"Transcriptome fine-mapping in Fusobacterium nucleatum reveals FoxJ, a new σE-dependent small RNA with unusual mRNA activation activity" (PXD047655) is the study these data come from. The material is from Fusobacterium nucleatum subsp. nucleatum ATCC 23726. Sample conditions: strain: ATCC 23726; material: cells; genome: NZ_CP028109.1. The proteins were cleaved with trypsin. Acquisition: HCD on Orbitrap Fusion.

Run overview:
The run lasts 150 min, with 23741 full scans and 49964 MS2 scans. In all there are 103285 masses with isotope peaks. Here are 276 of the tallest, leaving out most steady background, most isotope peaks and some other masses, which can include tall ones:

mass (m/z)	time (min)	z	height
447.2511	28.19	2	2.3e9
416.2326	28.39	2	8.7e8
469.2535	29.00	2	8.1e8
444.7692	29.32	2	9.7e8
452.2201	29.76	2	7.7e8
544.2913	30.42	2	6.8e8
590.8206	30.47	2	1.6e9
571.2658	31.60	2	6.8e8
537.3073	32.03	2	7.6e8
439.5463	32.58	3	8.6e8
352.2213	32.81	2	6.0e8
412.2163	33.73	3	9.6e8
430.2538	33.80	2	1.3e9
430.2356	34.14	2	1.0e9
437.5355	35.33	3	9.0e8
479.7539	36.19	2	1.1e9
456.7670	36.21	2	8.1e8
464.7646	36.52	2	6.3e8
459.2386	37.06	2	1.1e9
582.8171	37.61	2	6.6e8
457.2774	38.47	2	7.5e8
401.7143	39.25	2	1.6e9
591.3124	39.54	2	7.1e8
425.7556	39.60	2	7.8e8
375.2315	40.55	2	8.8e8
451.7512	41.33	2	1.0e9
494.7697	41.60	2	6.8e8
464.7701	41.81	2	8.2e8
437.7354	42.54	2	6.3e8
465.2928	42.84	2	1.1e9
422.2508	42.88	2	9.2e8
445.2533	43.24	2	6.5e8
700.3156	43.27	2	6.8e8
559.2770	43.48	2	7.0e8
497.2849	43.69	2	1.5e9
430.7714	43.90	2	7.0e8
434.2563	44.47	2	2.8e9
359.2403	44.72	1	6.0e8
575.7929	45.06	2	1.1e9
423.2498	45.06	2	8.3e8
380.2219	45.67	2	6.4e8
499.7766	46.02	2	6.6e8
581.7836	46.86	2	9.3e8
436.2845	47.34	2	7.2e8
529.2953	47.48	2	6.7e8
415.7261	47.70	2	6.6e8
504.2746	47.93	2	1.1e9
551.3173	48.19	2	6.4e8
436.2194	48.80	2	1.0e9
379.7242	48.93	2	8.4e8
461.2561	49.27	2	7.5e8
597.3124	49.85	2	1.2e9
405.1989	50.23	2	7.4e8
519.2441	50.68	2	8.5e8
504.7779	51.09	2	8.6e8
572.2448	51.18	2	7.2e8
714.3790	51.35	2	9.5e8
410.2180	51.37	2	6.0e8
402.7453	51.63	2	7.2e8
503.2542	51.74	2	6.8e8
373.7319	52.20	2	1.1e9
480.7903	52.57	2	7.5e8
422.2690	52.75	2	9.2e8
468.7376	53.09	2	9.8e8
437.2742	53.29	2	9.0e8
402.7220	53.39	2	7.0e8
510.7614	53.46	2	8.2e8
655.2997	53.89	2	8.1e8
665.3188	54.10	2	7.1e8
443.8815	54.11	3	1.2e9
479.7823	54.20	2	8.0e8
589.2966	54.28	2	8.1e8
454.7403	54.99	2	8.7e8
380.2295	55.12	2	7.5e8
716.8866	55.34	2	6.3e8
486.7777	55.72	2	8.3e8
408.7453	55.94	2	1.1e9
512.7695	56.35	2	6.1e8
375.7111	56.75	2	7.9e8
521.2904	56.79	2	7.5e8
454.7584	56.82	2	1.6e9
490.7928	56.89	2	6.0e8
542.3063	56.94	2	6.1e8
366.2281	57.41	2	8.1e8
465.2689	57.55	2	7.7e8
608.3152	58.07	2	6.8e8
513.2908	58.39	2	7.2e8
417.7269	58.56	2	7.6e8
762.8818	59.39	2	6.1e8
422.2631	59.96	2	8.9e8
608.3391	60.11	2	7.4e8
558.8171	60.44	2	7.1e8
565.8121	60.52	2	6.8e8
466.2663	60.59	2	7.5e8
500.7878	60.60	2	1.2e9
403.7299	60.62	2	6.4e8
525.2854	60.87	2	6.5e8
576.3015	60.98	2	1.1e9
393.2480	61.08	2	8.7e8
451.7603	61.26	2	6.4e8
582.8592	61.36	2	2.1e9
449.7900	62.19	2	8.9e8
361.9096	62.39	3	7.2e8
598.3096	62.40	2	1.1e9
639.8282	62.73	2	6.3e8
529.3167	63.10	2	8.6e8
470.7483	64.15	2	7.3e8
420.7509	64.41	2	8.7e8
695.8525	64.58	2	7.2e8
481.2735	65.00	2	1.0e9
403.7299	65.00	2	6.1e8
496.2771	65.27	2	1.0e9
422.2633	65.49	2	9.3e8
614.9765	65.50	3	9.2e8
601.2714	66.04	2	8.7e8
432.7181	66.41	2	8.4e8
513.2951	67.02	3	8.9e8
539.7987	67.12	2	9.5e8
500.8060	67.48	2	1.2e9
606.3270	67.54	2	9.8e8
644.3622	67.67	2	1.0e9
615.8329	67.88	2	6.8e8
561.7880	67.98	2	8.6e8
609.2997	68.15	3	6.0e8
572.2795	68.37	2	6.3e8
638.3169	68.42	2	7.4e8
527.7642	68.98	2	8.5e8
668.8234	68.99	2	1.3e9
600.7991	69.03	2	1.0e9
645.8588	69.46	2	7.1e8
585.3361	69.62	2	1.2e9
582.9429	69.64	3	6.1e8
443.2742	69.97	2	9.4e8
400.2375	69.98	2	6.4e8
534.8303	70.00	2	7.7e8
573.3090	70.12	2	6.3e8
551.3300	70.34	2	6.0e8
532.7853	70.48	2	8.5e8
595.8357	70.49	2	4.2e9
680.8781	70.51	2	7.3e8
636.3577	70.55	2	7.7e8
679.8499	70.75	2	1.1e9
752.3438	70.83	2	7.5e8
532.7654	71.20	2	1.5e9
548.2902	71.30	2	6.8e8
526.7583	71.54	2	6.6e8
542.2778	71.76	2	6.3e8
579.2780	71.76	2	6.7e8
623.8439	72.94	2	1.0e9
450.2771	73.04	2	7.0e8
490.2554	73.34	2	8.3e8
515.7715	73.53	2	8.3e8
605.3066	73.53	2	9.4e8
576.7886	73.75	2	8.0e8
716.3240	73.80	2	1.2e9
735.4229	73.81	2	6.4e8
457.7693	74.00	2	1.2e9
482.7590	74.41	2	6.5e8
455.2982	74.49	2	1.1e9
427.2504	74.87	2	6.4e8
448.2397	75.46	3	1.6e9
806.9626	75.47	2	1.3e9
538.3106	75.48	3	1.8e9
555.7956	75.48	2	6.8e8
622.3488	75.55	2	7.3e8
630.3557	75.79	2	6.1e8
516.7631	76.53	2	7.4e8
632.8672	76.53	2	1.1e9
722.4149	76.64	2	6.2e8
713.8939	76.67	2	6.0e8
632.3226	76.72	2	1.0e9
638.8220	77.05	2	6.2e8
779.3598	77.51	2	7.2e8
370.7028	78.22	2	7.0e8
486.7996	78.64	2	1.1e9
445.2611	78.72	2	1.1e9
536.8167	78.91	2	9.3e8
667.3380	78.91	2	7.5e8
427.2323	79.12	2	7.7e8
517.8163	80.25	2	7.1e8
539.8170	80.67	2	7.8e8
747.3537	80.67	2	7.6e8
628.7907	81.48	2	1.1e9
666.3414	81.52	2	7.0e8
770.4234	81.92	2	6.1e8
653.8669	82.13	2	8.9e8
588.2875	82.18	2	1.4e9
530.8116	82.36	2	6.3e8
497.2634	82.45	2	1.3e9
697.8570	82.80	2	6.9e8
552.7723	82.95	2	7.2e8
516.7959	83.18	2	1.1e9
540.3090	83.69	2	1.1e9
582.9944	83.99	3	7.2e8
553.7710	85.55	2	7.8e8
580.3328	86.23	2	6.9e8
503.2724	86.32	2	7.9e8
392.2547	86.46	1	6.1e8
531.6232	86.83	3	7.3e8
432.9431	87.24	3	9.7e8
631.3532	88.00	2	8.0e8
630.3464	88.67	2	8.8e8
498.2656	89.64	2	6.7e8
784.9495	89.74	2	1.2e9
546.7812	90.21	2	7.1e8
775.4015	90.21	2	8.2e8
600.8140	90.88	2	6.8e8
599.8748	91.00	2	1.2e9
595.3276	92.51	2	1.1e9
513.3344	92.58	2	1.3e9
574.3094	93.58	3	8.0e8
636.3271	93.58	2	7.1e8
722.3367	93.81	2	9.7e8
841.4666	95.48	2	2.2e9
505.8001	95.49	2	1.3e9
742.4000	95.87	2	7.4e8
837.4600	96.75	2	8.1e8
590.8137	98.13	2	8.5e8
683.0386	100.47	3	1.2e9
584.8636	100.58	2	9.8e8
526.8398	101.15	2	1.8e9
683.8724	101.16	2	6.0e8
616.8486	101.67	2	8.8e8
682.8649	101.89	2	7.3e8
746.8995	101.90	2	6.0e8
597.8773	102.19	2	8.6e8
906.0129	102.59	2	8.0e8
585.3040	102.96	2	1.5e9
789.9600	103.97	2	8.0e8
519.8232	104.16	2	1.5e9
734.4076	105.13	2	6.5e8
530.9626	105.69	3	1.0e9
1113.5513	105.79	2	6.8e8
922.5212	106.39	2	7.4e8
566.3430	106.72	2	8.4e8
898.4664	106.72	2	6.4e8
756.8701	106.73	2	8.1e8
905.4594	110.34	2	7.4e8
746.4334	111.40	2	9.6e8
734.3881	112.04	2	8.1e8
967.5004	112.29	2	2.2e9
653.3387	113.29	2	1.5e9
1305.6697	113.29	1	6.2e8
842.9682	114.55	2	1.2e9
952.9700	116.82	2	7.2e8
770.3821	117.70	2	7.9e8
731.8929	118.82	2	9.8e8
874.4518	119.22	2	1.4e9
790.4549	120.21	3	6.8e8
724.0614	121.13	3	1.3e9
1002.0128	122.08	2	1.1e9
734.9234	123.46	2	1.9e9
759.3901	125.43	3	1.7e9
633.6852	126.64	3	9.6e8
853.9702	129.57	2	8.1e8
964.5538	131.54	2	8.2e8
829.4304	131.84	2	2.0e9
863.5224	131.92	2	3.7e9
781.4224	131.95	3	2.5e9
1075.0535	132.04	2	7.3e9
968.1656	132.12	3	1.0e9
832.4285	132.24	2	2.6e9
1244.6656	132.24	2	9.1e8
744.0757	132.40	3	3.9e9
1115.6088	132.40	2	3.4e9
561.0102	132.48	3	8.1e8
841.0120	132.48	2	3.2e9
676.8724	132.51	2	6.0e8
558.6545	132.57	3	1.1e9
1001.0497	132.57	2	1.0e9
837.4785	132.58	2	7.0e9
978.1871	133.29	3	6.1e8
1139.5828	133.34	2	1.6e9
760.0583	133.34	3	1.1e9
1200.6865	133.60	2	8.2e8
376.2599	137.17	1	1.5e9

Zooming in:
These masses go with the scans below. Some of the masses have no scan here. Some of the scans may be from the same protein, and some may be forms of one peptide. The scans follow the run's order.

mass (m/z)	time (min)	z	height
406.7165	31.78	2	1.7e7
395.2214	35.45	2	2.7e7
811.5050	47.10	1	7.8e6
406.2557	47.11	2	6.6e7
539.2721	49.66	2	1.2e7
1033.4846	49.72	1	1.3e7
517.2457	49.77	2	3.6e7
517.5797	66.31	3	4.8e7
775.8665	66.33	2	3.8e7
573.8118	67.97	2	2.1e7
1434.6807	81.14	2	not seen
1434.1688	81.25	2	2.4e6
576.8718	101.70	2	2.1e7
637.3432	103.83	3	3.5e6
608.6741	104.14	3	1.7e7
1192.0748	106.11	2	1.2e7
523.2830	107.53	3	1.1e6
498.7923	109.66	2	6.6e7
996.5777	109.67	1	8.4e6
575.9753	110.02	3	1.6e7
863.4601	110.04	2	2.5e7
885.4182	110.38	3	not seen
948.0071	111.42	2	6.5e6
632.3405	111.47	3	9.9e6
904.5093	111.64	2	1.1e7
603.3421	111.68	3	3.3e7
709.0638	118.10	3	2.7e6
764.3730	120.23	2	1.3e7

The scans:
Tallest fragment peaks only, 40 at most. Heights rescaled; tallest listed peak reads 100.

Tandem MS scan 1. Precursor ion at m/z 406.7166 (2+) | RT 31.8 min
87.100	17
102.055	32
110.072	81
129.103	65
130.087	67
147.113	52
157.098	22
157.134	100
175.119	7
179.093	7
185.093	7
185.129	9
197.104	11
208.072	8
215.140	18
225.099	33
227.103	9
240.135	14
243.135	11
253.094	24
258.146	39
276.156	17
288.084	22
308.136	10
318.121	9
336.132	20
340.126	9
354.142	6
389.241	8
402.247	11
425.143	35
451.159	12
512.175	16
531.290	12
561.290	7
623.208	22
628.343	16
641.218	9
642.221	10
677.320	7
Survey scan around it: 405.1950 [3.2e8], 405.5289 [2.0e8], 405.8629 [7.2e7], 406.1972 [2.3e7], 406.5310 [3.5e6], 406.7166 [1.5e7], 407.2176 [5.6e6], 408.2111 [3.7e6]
Best candidate: PSPEINR (0.60)
From: M18 family aminopeptidase (HMPREF0397_1392, D5RDV7), if the peptide is right
Annotation:
immonium E	102.055
a2	157.098
y1	175.119
b2	185.093
y3	402.247
y4	531.290
y5	628.343

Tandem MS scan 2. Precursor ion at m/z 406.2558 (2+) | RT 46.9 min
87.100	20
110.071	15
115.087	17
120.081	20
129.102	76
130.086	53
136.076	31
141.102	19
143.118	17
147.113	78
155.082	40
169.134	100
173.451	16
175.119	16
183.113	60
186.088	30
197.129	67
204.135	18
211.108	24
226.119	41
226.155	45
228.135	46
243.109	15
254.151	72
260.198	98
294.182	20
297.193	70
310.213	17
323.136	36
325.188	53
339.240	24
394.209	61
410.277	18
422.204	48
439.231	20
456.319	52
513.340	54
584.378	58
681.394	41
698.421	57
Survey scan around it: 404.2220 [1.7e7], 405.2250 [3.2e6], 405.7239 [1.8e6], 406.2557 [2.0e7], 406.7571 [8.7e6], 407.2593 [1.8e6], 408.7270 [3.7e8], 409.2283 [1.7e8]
Best candidate: INAGPVIK (0.99)
From: M18 family aminopeptidase (HMPREF0397_1392, D5RDV7)
Annotation:
y1-H2O	129.102
y1-NH3	130.086
y1	147.113
b2-NH3	211.108
int AGP	226.119
b2	228.135
int NAG	243.109
int GPV	254.151
y2	260.198
int PVI	310.213
int AGPV	325.188
y4	456.319
y5	513.340
y6	584.378
y7-NH3	681.394
y7	698.421

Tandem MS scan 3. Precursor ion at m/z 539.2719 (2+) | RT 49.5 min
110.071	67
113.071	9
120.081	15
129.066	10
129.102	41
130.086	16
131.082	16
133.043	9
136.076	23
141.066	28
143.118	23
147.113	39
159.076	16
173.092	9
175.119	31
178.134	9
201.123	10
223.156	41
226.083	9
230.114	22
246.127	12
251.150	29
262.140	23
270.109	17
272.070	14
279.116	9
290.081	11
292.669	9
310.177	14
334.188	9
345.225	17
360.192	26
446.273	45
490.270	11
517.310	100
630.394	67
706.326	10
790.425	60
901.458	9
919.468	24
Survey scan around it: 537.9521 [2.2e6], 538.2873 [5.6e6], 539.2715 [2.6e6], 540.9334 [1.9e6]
Best candidate: GTEC(cam)LATAVR (0.99)
From: DUF1385 domain-containing protein (HMPREF0397_0943, D5RCK8)
Annotation:
a2	131.082
immonium C(cam)	133.043
b2-H2O	141.066
b2	159.076
int AT	173.092
y1	175.119
b3-H2O	270.109
int EC(cam)-H2O	272.070
int EC(cam)	290.081
y3	345.225
y4	446.273
y5	517.310
y6	630.394
y7	790.425
y8-H2O	901.458
y8	919.468

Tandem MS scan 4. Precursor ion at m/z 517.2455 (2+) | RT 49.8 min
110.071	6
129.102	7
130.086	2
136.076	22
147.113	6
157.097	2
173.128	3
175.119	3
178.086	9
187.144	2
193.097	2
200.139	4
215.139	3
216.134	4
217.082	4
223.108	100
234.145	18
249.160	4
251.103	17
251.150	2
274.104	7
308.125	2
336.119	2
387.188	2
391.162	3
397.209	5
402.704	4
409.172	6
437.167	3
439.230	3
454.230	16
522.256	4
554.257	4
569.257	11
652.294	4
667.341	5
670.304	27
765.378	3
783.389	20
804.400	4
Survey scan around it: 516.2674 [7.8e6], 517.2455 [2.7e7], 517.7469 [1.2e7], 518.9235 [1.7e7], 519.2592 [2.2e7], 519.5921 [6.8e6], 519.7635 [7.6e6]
Best candidate: SYITDGYSK (0.99)
From: M18 family aminopeptidase (HMPREF0397_1392, D5RDV7)
Annotation:
y1-H2O	129.102
y1-NH3	130.086
immonium Y	136.076
y1	147.113
int IT-CO	187.144
int IT	215.139
y2-H2O	216.134
int TD	217.082
a2	223.108
y2	234.145
b2	251.103
int TDG	274.104
int GYS	308.125
int DGY	336.119
int ITDG	387.188
y3	397.209
int TDGY	437.167
y4	454.230
y5	569.257
y6-H2O	652.294
y6	670.304
y7-H2O	765.378
y7	783.389
Likely interfering peptide: NIHLDTYR [z=2] - y1 175.119, y3 439.230, y4 554.257, y5 667.341, y6 804.400

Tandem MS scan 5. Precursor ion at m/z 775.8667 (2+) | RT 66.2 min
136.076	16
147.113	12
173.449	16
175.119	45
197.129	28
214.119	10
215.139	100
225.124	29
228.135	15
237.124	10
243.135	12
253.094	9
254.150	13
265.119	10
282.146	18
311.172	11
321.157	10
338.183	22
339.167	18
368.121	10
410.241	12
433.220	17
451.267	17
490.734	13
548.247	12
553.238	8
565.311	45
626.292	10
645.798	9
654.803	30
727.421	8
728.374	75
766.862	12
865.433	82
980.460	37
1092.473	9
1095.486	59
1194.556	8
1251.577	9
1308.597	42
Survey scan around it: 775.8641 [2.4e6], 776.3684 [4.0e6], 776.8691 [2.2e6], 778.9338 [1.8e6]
Best candidate: ELGGVDDHYNLYR (0.99)
From: M18 family aminopeptidase (HMPREF0397_1392, D5RDV7)
Annotation:
immonium Y	136.076
y1	175.119
int GGV	214.119
a2	215.139
b2-H2O	225.124
int NL	228.135
b2	243.135
int DH	253.094
b3-H2O	282.146
y2-NH3	321.157
y2	338.183
b4-H2O	339.167
int DDH	368.121
y6++	433.220
y3	451.267
y7++	490.734
y8++	548.247
y4	565.311
y10++	626.292
y11-H2O++	645.798
y11++	654.803
y5	728.374
p-H2O++	766.862
y6	865.433
y7	980.460
y8	1095.486
y9	1194.556
y10	1251.577
y11	1308.597

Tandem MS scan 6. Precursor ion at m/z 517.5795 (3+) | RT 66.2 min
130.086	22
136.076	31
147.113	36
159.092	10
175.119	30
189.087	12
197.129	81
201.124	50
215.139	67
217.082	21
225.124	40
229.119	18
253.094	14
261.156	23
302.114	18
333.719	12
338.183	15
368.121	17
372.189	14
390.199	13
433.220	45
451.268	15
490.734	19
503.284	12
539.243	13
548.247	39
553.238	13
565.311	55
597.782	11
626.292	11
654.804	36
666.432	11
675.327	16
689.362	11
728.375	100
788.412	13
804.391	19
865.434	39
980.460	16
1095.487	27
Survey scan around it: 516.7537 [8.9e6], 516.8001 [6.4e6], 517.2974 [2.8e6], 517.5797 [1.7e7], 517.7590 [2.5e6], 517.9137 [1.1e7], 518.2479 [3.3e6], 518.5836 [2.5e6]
The same neutral mass as scan 5, in a different charge state and at about the same time. The peaks in common include that scan's y6, y6++, y7, y7++, y8, y8++, y10++ and y11++.
Best candidate: ELGGVDDHYNLYR (0.99)
From: M18 family aminopeptidase (HMPREF0397_1392, D5RDV7)
Annotation:
immonium Y	136.076
y1	175.119
a2	215.139
b2-H2O	225.124
int DH	253.094
y2	338.183
int DDH	368.121
y6++	433.220
y3	451.268
y7++	490.734
y8-H2O++	539.243
y8++	548.247
y4	565.311
y9++	597.782
y10++	626.292
y11++	654.804
y5	728.375
y6	865.434
y7	980.460
y8	1095.487
Likely interfering peptide: VEDWLENK [z=2] - y1 147.113, b2 229.119, y2 261.156, y3 390.199, y4 503.284, y5 689.362, y6 804.391

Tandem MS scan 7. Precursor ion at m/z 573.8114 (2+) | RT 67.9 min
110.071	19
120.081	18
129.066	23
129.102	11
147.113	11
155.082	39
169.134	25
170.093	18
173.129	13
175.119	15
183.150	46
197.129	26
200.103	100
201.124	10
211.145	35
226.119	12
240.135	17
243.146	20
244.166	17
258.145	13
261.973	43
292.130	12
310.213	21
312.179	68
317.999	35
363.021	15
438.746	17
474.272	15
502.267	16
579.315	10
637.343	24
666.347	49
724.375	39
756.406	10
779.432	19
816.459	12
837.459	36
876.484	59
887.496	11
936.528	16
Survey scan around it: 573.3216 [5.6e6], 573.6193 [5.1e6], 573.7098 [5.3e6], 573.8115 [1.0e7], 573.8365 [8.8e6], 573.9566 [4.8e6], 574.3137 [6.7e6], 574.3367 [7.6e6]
Best candidate: AGAAPISGFVEK (0.99)
From: Branched-chain amino acid ABC transporter, permease protein (mglC, D5RD14)
Annotation:
immonium F	120.081
b2	129.066
y1-H2O	129.102
y1	147.113
b3	200.103
int AAP	240.135
y2-H2O	258.145
int SGF	292.130
y8++	438.746
int PISGF	502.267
y5	579.315
y6	666.347
y7	779.432
y8	876.484
Likely interfering peptide: LPVISPIDHR [z=2] - y1 175.119, b2 211.145, b3 310.213, y2 312.179, y5 637.343, y6 724.375, y7 837.459, y8 936.528

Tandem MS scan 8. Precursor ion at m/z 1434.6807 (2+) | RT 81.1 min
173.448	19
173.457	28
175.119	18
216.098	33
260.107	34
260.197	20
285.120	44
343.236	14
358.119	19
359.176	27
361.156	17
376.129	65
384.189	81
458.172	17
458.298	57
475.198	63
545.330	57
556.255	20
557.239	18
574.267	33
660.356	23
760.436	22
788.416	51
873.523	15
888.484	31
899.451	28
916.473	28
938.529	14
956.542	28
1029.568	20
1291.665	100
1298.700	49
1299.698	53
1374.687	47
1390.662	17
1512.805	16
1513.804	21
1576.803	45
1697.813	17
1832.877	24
Best candidate: NTC(cam)VVVGYDNEEIGSNSIQGADSPTLK as its M+1 isotope (0.85)
From: M18 family aminopeptidase (HMPREF0397_1392, D5RDV7)
Annotation:
b2	216.098
int C(cam)V	260.107
y2	260.197
y3-H2O	343.236
b3-H2O	358.119
int C(cam)VV	359.176
int TC(cam)V	361.156
b3	376.129
b4-NH3	458.172
y4	458.298
b4	475.198
y5	545.330
b5-H2O	556.255
b5-NH3	557.239
b5	574.267
y6	660.356
y8	788.416
y9-NH3	899.451
y9	916.473
y10	1029.568
y14	1374.687

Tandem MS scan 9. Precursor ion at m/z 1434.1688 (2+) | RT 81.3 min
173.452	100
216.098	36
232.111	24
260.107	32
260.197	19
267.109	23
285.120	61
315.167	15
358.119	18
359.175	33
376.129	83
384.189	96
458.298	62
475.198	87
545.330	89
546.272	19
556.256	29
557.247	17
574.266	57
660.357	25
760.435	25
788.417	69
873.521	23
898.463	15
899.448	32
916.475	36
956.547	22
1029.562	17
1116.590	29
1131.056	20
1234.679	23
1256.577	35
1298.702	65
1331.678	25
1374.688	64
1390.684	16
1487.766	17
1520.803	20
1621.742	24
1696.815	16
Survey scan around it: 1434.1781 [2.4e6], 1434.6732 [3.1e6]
Best candidate: NTC(cam)VVVGYDNEEIGSNSIQGADSPTLK (0.99)
From: M18 family aminopeptidase (HMPREF0397_1392, D5RDV7)
Annotation:
b2	216.098
int C(cam)V-CO	232.111
int C(cam)V	260.107
y2	260.197
int NSI	315.167
b3-H2O	358.119
int C(cam)VV	359.175
b3	376.129
y4	458.298
b4	475.198
y5	545.330
a5	546.272
b5-H2O	556.256
b5	574.266
y6	660.357
y8	788.417
y9-H2O	898.463
y9-NH3	899.448
y9	916.475
y10	1029.562
y11	1116.590
y14	1374.688
y15	1487.766

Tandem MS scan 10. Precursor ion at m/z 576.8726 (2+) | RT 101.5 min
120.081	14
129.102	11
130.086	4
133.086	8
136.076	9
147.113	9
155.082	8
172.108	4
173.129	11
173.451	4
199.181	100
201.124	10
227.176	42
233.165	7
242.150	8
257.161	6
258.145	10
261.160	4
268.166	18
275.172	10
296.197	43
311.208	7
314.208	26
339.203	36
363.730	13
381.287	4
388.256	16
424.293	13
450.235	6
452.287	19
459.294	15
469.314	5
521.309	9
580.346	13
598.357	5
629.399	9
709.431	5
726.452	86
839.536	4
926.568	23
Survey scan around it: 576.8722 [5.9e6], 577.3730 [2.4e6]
Best candidate: LISLPGLALQK (0.99)
From: DUF1385 domain-containing protein (HMPREF0397_0943, D5RCK8)
Annotation:
y1-H2O	129.102
y1-NH3	130.086
y1	147.113
int PG	155.082
int IS-CO	173.129
a2	199.181
int IS	201.124
b2	227.176
int LQ	242.150
y2-H2O	257.161
y2-NH3	258.145
int LPG	268.166
y2	275.172
b3-H2O	296.197
b3	314.208
int PGLA	339.203
y7++	363.730
y3	388.256
int PGLAL	452.287
y4	459.294
int PGLALQ	580.346
y6	629.399
y7-NH3	709.431
y7	726.452
y8	839.536
y9	926.568

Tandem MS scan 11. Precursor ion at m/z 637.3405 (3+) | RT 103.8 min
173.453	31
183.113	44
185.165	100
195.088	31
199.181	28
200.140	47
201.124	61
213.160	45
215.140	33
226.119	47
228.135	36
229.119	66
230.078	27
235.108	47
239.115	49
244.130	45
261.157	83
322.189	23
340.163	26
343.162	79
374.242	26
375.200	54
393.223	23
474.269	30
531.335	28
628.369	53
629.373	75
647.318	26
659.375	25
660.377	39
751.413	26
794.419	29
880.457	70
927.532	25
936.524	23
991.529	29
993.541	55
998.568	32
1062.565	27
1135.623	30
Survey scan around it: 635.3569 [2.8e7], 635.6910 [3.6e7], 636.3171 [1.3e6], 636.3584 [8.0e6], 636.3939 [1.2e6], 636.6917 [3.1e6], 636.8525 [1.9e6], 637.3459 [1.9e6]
Best candidate: LDNLAALHAGLM(ox)SLVNNK (0.90)
From: M18 family aminopeptidase (HMPREF0397_1392, D5RDV7)
Annotation:
a2	201.124
b2	229.119
y2-NH3	244.130
y2	261.157
int ALH	322.189
b3	343.162
y3	375.200
int AALH	393.223
y4	474.269
y9-CH4SO	927.532
y9	991.529
y10-CH4SO	998.568
y10	1062.565
y11-CH4SO	1135.623

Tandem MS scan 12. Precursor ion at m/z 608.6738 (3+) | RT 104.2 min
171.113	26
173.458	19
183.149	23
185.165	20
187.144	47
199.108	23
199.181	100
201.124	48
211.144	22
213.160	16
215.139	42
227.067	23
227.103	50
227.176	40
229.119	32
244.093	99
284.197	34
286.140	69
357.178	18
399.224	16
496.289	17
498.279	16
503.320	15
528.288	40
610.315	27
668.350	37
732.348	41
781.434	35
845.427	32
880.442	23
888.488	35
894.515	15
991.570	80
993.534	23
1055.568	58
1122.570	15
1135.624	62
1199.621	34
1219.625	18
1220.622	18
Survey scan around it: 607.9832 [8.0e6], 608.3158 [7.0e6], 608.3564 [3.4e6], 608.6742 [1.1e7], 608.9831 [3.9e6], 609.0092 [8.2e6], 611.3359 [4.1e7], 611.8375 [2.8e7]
Best candidate: ILGIDIGSPLLSM(ox)HSVR (0.90)
From: M18 family aminopeptidase (HMPREF0397_1392, D5RDV7)
Annotation:
a2	199.181
b2	227.176
b3	284.197
int GID	286.140
int LGID	399.224
y9-CH4SO++	496.289
y4	498.279
y9++	528.288
y6-CH4SO	668.350
y6	732.348
y7-CH4SO	781.434
y7	845.427
y8-CH4SO	894.515
y9-CH4SO	991.570
y9	1055.568
y11-CH4SO	1135.624
y11	1199.621

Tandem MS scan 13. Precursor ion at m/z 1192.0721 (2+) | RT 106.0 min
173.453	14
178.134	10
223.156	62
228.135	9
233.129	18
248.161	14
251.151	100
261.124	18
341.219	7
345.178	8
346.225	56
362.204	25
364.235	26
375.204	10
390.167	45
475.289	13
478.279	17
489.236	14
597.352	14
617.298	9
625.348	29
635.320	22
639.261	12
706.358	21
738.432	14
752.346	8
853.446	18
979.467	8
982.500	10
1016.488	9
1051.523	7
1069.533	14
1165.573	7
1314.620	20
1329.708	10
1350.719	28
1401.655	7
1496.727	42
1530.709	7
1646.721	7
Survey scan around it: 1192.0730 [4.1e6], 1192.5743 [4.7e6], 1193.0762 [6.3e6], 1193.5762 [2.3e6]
Best candidate: HLINFIDESPSNYFAC(cam)INTK (0.99)
From: M18 family aminopeptidase (HMPREF0397_1392, D5RDV7)
Annotation:
a2	223.156
int IN	228.135
y2	248.161
b2	251.151
int LIN	341.219
y3-NH3	345.178
b3-H2O	346.225
y3	362.204
b3	364.235
int INF	375.204
y4	475.289
b4	478.279
a5	597.352
b5	625.348
y5	635.320
y6	706.358
b6	738.432
b8	982.500
y8	1016.488
b9-H2O	1051.523
b9	1069.533
y11	1314.620
y12	1401.655

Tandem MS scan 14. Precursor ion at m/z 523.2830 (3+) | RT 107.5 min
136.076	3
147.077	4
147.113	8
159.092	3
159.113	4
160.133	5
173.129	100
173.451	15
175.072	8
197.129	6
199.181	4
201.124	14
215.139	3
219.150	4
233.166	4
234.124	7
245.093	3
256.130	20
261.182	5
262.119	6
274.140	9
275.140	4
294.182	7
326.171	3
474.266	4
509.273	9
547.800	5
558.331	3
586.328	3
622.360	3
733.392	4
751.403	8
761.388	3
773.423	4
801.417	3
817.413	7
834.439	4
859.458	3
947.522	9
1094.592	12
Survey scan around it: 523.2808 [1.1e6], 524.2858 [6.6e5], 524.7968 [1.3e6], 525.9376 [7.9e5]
Best candidate: EISYKIDFTLPNK (0.30)
From: Uncharacterized protein (HMPREF3221_01314, A0A133NUJ7), if the peptide is right
Annotation:
immonium Y	136.076
y1	147.113
a2	215.139
y8++	474.266
y7-NH3	817.413
y7	834.439
y8	947.522

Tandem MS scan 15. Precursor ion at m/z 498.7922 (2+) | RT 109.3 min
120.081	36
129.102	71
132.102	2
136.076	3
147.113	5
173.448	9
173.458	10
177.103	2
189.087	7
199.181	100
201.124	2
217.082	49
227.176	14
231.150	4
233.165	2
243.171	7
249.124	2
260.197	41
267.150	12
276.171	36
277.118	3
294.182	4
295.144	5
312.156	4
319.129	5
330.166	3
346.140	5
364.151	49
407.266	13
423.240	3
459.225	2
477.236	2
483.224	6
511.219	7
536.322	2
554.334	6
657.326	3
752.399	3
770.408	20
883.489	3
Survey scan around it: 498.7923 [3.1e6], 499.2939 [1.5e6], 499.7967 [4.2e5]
Best candidate: LISEFFKI (0.99)
From: M18 family aminopeptidase (HMPREF0397_1392, D5RDV7)
Annotation:
immonium F	120.081
y1	132.102
int SE-CO	189.087
a2	199.181
int IS	201.124
int SE	217.082
b2	227.176
y2-NH3	243.171
int EF-CO	249.124
y2	260.197
int FF-CO	267.150
int FK	276.171
int EF	277.118
int FF	295.144
int ISE-H2O	312.156
int ISE	330.166
int SEF-H2O	346.140
int SEF	364.151
y3	407.266
int FFK	423.240
int ISEF	477.236
int SEFF	511.219
y4-H2O	536.322
y4	554.334
y6-H2O	752.399
y6	770.408
y7	883.489

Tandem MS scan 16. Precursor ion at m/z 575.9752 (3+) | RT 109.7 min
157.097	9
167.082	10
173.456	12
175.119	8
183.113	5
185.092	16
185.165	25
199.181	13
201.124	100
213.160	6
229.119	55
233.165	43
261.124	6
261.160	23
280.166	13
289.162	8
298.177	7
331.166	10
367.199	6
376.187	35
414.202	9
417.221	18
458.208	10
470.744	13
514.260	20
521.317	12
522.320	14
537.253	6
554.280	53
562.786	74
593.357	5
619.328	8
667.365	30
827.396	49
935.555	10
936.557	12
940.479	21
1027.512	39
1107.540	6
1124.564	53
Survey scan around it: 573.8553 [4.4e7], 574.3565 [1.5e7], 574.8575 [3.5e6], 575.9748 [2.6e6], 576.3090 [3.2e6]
Best candidate: DLFIIPSLC(cam)IHQNR (0.99)
From: M18 family aminopeptidase (HMPREF0397_1392, D5RDV7)
Annotation:
int PS-CO	157.097
int PS-H2O	167.082
y1	175.119
int PS	185.092
a2	201.124
b2	229.119
int LF-CO	233.165
int LF	261.160
int IPS-H2O	280.166
y2	289.162
int IPS	298.177
b3	376.187
y6++	414.202
y3	417.221
int PSLC(cam)	458.208
y7++	470.744
y8++	514.260
y4-NH3	537.253
y4	554.280
y9++	562.786
y10++	619.328
y5	667.365
y6	827.396
y7	940.479
y8	1027.512
y9-NH3	1107.540
y9	1124.564

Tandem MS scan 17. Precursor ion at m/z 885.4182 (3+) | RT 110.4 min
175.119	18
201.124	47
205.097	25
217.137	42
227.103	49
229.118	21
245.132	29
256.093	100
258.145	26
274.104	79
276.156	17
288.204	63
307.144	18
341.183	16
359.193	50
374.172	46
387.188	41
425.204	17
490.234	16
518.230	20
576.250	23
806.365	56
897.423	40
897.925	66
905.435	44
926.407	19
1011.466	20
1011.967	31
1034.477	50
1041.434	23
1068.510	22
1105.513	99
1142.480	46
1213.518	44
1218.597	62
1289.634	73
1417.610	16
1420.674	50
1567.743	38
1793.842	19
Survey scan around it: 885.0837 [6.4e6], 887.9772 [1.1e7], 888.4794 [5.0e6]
Best candidate: no confident match
Seems to contain ions of: GTDIMLGGNPEFMALAEVGSRDDEK [z=3] - b3 274.104, y2 276.156, b4 387.188, b5 518.230, y7 806.365, y8 905.435, y9 1034.477, y10 1105.513, y11 1218.597, y12 1289.634, y13 1420.674, y14 1567.743, y16 1793.842

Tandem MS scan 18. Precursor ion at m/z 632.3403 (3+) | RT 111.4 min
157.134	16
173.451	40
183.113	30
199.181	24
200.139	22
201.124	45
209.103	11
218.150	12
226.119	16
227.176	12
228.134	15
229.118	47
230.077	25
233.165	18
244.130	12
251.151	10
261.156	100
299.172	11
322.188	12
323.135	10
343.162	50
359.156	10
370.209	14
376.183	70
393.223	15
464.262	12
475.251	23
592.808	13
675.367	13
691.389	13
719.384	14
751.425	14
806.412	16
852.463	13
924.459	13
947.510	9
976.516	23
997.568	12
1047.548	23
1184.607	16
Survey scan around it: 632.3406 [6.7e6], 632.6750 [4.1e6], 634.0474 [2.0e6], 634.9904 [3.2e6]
Best candidate: LDNLAALHAGLMSLVDNK (0.99)
From: M18 family aminopeptidase (HMPREF0397_1392, D5RDV7) (or a close relative)
Annotation:
int NL-CO	200.139
a2	201.124
int HA	209.103
int NL	228.134
b2	229.118
int DN	230.077
y2-NH3	244.130
int LH	251.151
y2	261.156
int NLA	299.172
int ALH	322.188
b3	343.162
y3-NH3	359.156
int NLAA	370.209
y3	376.183
int AALH	393.223
y4	475.251
y11++	592.808
y6	675.367
y7	806.412
b10	976.516
y10	1047.548
y11	1184.607

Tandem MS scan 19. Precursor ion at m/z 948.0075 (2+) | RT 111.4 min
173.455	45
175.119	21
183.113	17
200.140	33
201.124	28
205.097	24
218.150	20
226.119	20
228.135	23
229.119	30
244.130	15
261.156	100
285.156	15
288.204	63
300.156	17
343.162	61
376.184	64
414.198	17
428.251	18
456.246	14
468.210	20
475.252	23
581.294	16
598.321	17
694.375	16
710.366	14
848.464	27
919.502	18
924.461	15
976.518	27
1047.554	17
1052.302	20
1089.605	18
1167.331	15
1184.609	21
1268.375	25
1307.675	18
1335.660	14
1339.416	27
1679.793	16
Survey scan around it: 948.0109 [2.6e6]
Same neutral mass as scan 18, in a different charge state and at about the same time. Shared peaks include that scan's b2, b3, b10, y2, y3, y4, y10 and y11.
Best candidate: LDNLAALHAGLMSLVDNK (0.99)
From: M18 family aminopeptidase (HMPREF0397_1392, D5RDV7) (or a close relative)
Annotation:
int NL-CO	200.140
a2	201.124
int NL	228.135
b2	229.119
y2-NH3	244.130
y2	261.156
b3	343.162
y3	376.184
int DNLA	414.198
a4	428.251
b4	456.246
y4	475.252
b6-NH3	581.294
b6	598.321
b7-NH3	694.375
b8	848.464
b9	919.502
b10	976.518
y10	1047.554
b11	1089.605
y11	1184.609
b13	1307.675

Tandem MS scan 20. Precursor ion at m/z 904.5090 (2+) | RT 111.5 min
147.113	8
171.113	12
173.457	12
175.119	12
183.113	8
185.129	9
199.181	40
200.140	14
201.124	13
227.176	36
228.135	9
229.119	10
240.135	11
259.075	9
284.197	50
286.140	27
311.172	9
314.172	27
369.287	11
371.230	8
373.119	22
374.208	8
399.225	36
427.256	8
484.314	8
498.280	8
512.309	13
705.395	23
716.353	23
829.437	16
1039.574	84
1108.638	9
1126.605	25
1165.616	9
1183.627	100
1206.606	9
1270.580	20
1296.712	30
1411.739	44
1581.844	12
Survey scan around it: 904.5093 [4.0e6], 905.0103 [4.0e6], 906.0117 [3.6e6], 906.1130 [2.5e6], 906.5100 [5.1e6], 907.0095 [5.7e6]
Compared with scan 12, the neutral mass is about 16.00 Da lighter. The peaks in common include scan 12's b2, b3 and y4. Shifted by that mass: that scan's y6 to 716.353, y7 to 829.437, y9 to 1039.574, y11 to 1183.627.
Best candidate: ILGIDIGSPLLSMHSVR (0.99)
From: M18 family aminopeptidase (HMPREF0397_1392, D5RDV7)
Annotation:
int LG	171.113
y1	175.119
int LS-H2O	183.113
a2	199.181
int LS	201.124
b2	227.176
int ID	229.119
b3	284.197
int GID	286.140
int LGID	399.225
a5	484.314
y4	498.280
b5	512.309
y6	716.353
y7	829.437
y9	1039.574
y10	1126.605
y11-H2O	1165.616
y11	1183.627
y12	1296.712
y13	1411.739
y15	1581.844

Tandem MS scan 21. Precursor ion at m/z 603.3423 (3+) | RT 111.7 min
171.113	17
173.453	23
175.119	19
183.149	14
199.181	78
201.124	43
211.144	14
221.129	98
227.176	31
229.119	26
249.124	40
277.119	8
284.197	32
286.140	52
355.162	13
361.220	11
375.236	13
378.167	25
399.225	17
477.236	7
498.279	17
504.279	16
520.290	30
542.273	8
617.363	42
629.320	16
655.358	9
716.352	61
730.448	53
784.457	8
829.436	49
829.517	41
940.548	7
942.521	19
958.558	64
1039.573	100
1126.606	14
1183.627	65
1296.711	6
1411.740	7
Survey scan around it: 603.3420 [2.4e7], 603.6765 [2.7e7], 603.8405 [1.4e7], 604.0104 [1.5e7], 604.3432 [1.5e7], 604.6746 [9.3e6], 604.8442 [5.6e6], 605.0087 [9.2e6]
Same neutral mass as scan 20, in a different charge state and at about the same time. Recurring here: that scan's y4, y6, y7, y9, y10, y11, y12 and y13.
Best candidate: ILGIDIGSPLLSMHSVR (0.99)
From: M18 family aminopeptidase (HMPREF0397_1392, D5RDV7)
Annotation:
int LG	171.113
y1	175.119
int PL-CO	183.149
a2	199.181
int LS	201.124
int PL	211.144
b2	227.176
int ID	229.119
b3	284.197
int GID	286.140
y3	361.220
int LGID	399.225
y4	498.279
y9++	520.290
y5	629.320
y6	716.352
y7	829.436
y8	942.521
y9	1039.573
y10	1126.606
y11	1183.627
y12	1296.711
y13	1411.740
Likely interfering peptide: TFEVILESLR [z=2] - b2 249.124, y3 375.236, b3 378.167, b4 477.236, y4 504.279, y5 617.363, y6 730.448, y7 829.517, y8 958.558

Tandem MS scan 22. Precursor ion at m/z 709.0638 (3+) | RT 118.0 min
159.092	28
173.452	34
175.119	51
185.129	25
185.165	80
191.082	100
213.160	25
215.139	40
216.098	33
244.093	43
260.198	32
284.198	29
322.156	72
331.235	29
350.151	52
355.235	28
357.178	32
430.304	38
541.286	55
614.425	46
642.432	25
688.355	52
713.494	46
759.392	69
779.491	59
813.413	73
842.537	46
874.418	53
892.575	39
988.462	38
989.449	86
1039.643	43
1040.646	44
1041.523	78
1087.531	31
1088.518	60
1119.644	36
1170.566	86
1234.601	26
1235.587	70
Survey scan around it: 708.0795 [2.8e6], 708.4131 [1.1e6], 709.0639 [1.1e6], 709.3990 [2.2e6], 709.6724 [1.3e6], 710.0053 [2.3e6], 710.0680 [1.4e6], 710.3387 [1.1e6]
Best candidate: ITTREPDLDELEVAIVAIK (0.99)
From: DUF1385 domain-containing protein (HMPREF0397_0943, D5RCK8)
Annotation:
b2	215.139
y2	260.198
int VAI	284.198
y3	331.235
int AIVA	355.235
y4	430.304
y6	614.425
y7	713.494
b7	813.413
y8	842.537
b9	1041.523
b10	1170.566
Likely interfering peptide: YWASLGDVFVNDAFGTAHR [z=3] - y1 175.119, b2 350.151, y5 541.286, y6 688.355, y7 759.392, y8 874.418, y9 988.462, y10 1087.531, y11 1234.601

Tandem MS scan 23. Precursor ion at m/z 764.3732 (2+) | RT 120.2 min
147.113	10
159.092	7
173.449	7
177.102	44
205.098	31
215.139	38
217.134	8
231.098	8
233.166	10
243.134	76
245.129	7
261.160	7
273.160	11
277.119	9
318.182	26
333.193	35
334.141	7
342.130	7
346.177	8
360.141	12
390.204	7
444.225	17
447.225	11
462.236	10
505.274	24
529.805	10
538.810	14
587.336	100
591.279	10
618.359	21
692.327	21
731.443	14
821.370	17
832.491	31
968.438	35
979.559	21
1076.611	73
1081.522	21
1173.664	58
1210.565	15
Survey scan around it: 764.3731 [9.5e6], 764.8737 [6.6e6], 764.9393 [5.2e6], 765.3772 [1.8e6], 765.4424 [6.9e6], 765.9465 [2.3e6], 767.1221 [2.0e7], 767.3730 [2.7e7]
Best candidate: GFIELFETEEWK (0.99)
From: M18 family aminopeptidase (HMPREF0397_1392, D5RDV7)
Annotation:
y1	147.113
immonium W	159.092
a2	177.102
b2	205.098
b3	318.182
y2	333.193
int ETE-H2O	342.130
int ETE	360.141
int FIE	390.204
y3-H2O	444.225
b4	447.225
y3	462.236
y4	591.279
y5	692.327
y6	821.370
y7	968.438
y8	1081.522
y9	1210.565

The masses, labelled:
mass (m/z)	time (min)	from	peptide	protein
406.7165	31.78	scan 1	PSPEINR (uncertain)	M18 family aminopeptidase (D5RDV7), if the peptide is right
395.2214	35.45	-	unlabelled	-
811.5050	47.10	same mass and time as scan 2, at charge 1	INAGPVIK	M18 family aminopeptidase (D5RDV7)
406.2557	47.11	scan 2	INAGPVIK	M18 family aminopeptidase (D5RDV7)
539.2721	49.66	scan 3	GTEC(cam)LATAVR	DUF1385 domain-containing protein (D5RCK8)
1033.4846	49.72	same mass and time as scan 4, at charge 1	SYITDGYSK	M18 family aminopeptidase (D5RDV7)
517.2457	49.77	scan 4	SYITDGYSK	M18 family aminopeptidase (D5RDV7)
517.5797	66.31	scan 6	ELGGVDDHYNLYR	M18 family aminopeptidase (D5RDV7)
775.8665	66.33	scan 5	ELGGVDDHYNLYR	M18 family aminopeptidase (D5RDV7)
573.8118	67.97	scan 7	AGAAPISGFVEK	mglC
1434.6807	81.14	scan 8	NTC(cam)VVVGYDNEEIGSNSIQGADSPTLK as its M+1 isotope	M18 family aminopeptidase (D5RDV7)
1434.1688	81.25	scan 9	NTC(cam)VVVGYDNEEIGSNSIQGADSPTLK	M18 family aminopeptidase (D5RDV7)
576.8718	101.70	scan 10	LISLPGLALQK	DUF1385 domain-containing protein (D5RCK8)
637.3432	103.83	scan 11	LDNLAALHAGLM(ox)SLVNNK	M18 family aminopeptidase (D5RDV7)
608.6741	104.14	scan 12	ILGIDIGSPLLSM(ox)HSVR	M18 family aminopeptidase (D5RDV7)
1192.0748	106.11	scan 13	HLINFIDESPSNYFAC(cam)INTK	M18 family aminopeptidase (D5RDV7)
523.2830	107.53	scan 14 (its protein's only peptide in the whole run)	EISYKIDFTLPNK (only a guess)	Uncharacterized protein (A0A133NUJ7), if the peptide is right (rests on one peptide)
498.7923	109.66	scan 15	LISEFFKI	M18 family aminopeptidase (D5RDV7)
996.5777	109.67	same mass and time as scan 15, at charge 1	LISEFFKI	M18 family aminopeptidase (D5RDV7)
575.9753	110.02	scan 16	DLFIIPSLC(cam)IHQNR	M18 family aminopeptidase (D5RDV7)
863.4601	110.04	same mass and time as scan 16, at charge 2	DLFIIPSLC(cam)IHQNR	M18 family aminopeptidase (D5RDV7)
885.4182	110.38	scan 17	unlabelled	-
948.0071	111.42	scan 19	LDNLAALHAGLMSLVDNK	M18 family aminopeptidase (D5RDV7) (or a close relative)
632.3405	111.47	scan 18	LDNLAALHAGLMSLVDNK	M18 family aminopeptidase (D5RDV7) (or a close relative)
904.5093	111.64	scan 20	ILGIDIGSPLLSMHSVR	M18 family aminopeptidase (D5RDV7)
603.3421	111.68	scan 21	ILGIDIGSPLLSMHSVR	M18 family aminopeptidase (D5RDV7)
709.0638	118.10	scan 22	ITTREPDLDELEVAIVAIK	DUF1385 domain-containing protein (D5RCK8)
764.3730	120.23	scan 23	GFIELFETEEWK	M18 family aminopeptidase (D5RDV7)

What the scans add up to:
- Scans 2, 4, 5, 6, 8, 9, 11, 12, 13, 15, 16, 18, 19, 20, 21 and 23: 11 peptides of M18 family aminopeptidase (HMPREF0397_1392, D5RDV7). These scans cover residues 9-28, 35-46, 149-162, 234-251, 255-281, 332-339, 345-353 and 392-429 of its 429 residues. 1 of the peptides could also come from a close relative. Scan 1 may belong here too.
- Scans 3, 10 and 22: 3 peptides of DUF1385 domain-containing protein (HMPREF0397_0943, D5RCK8). These scans cover residues 21-30 and 258-287 of its 302 residues.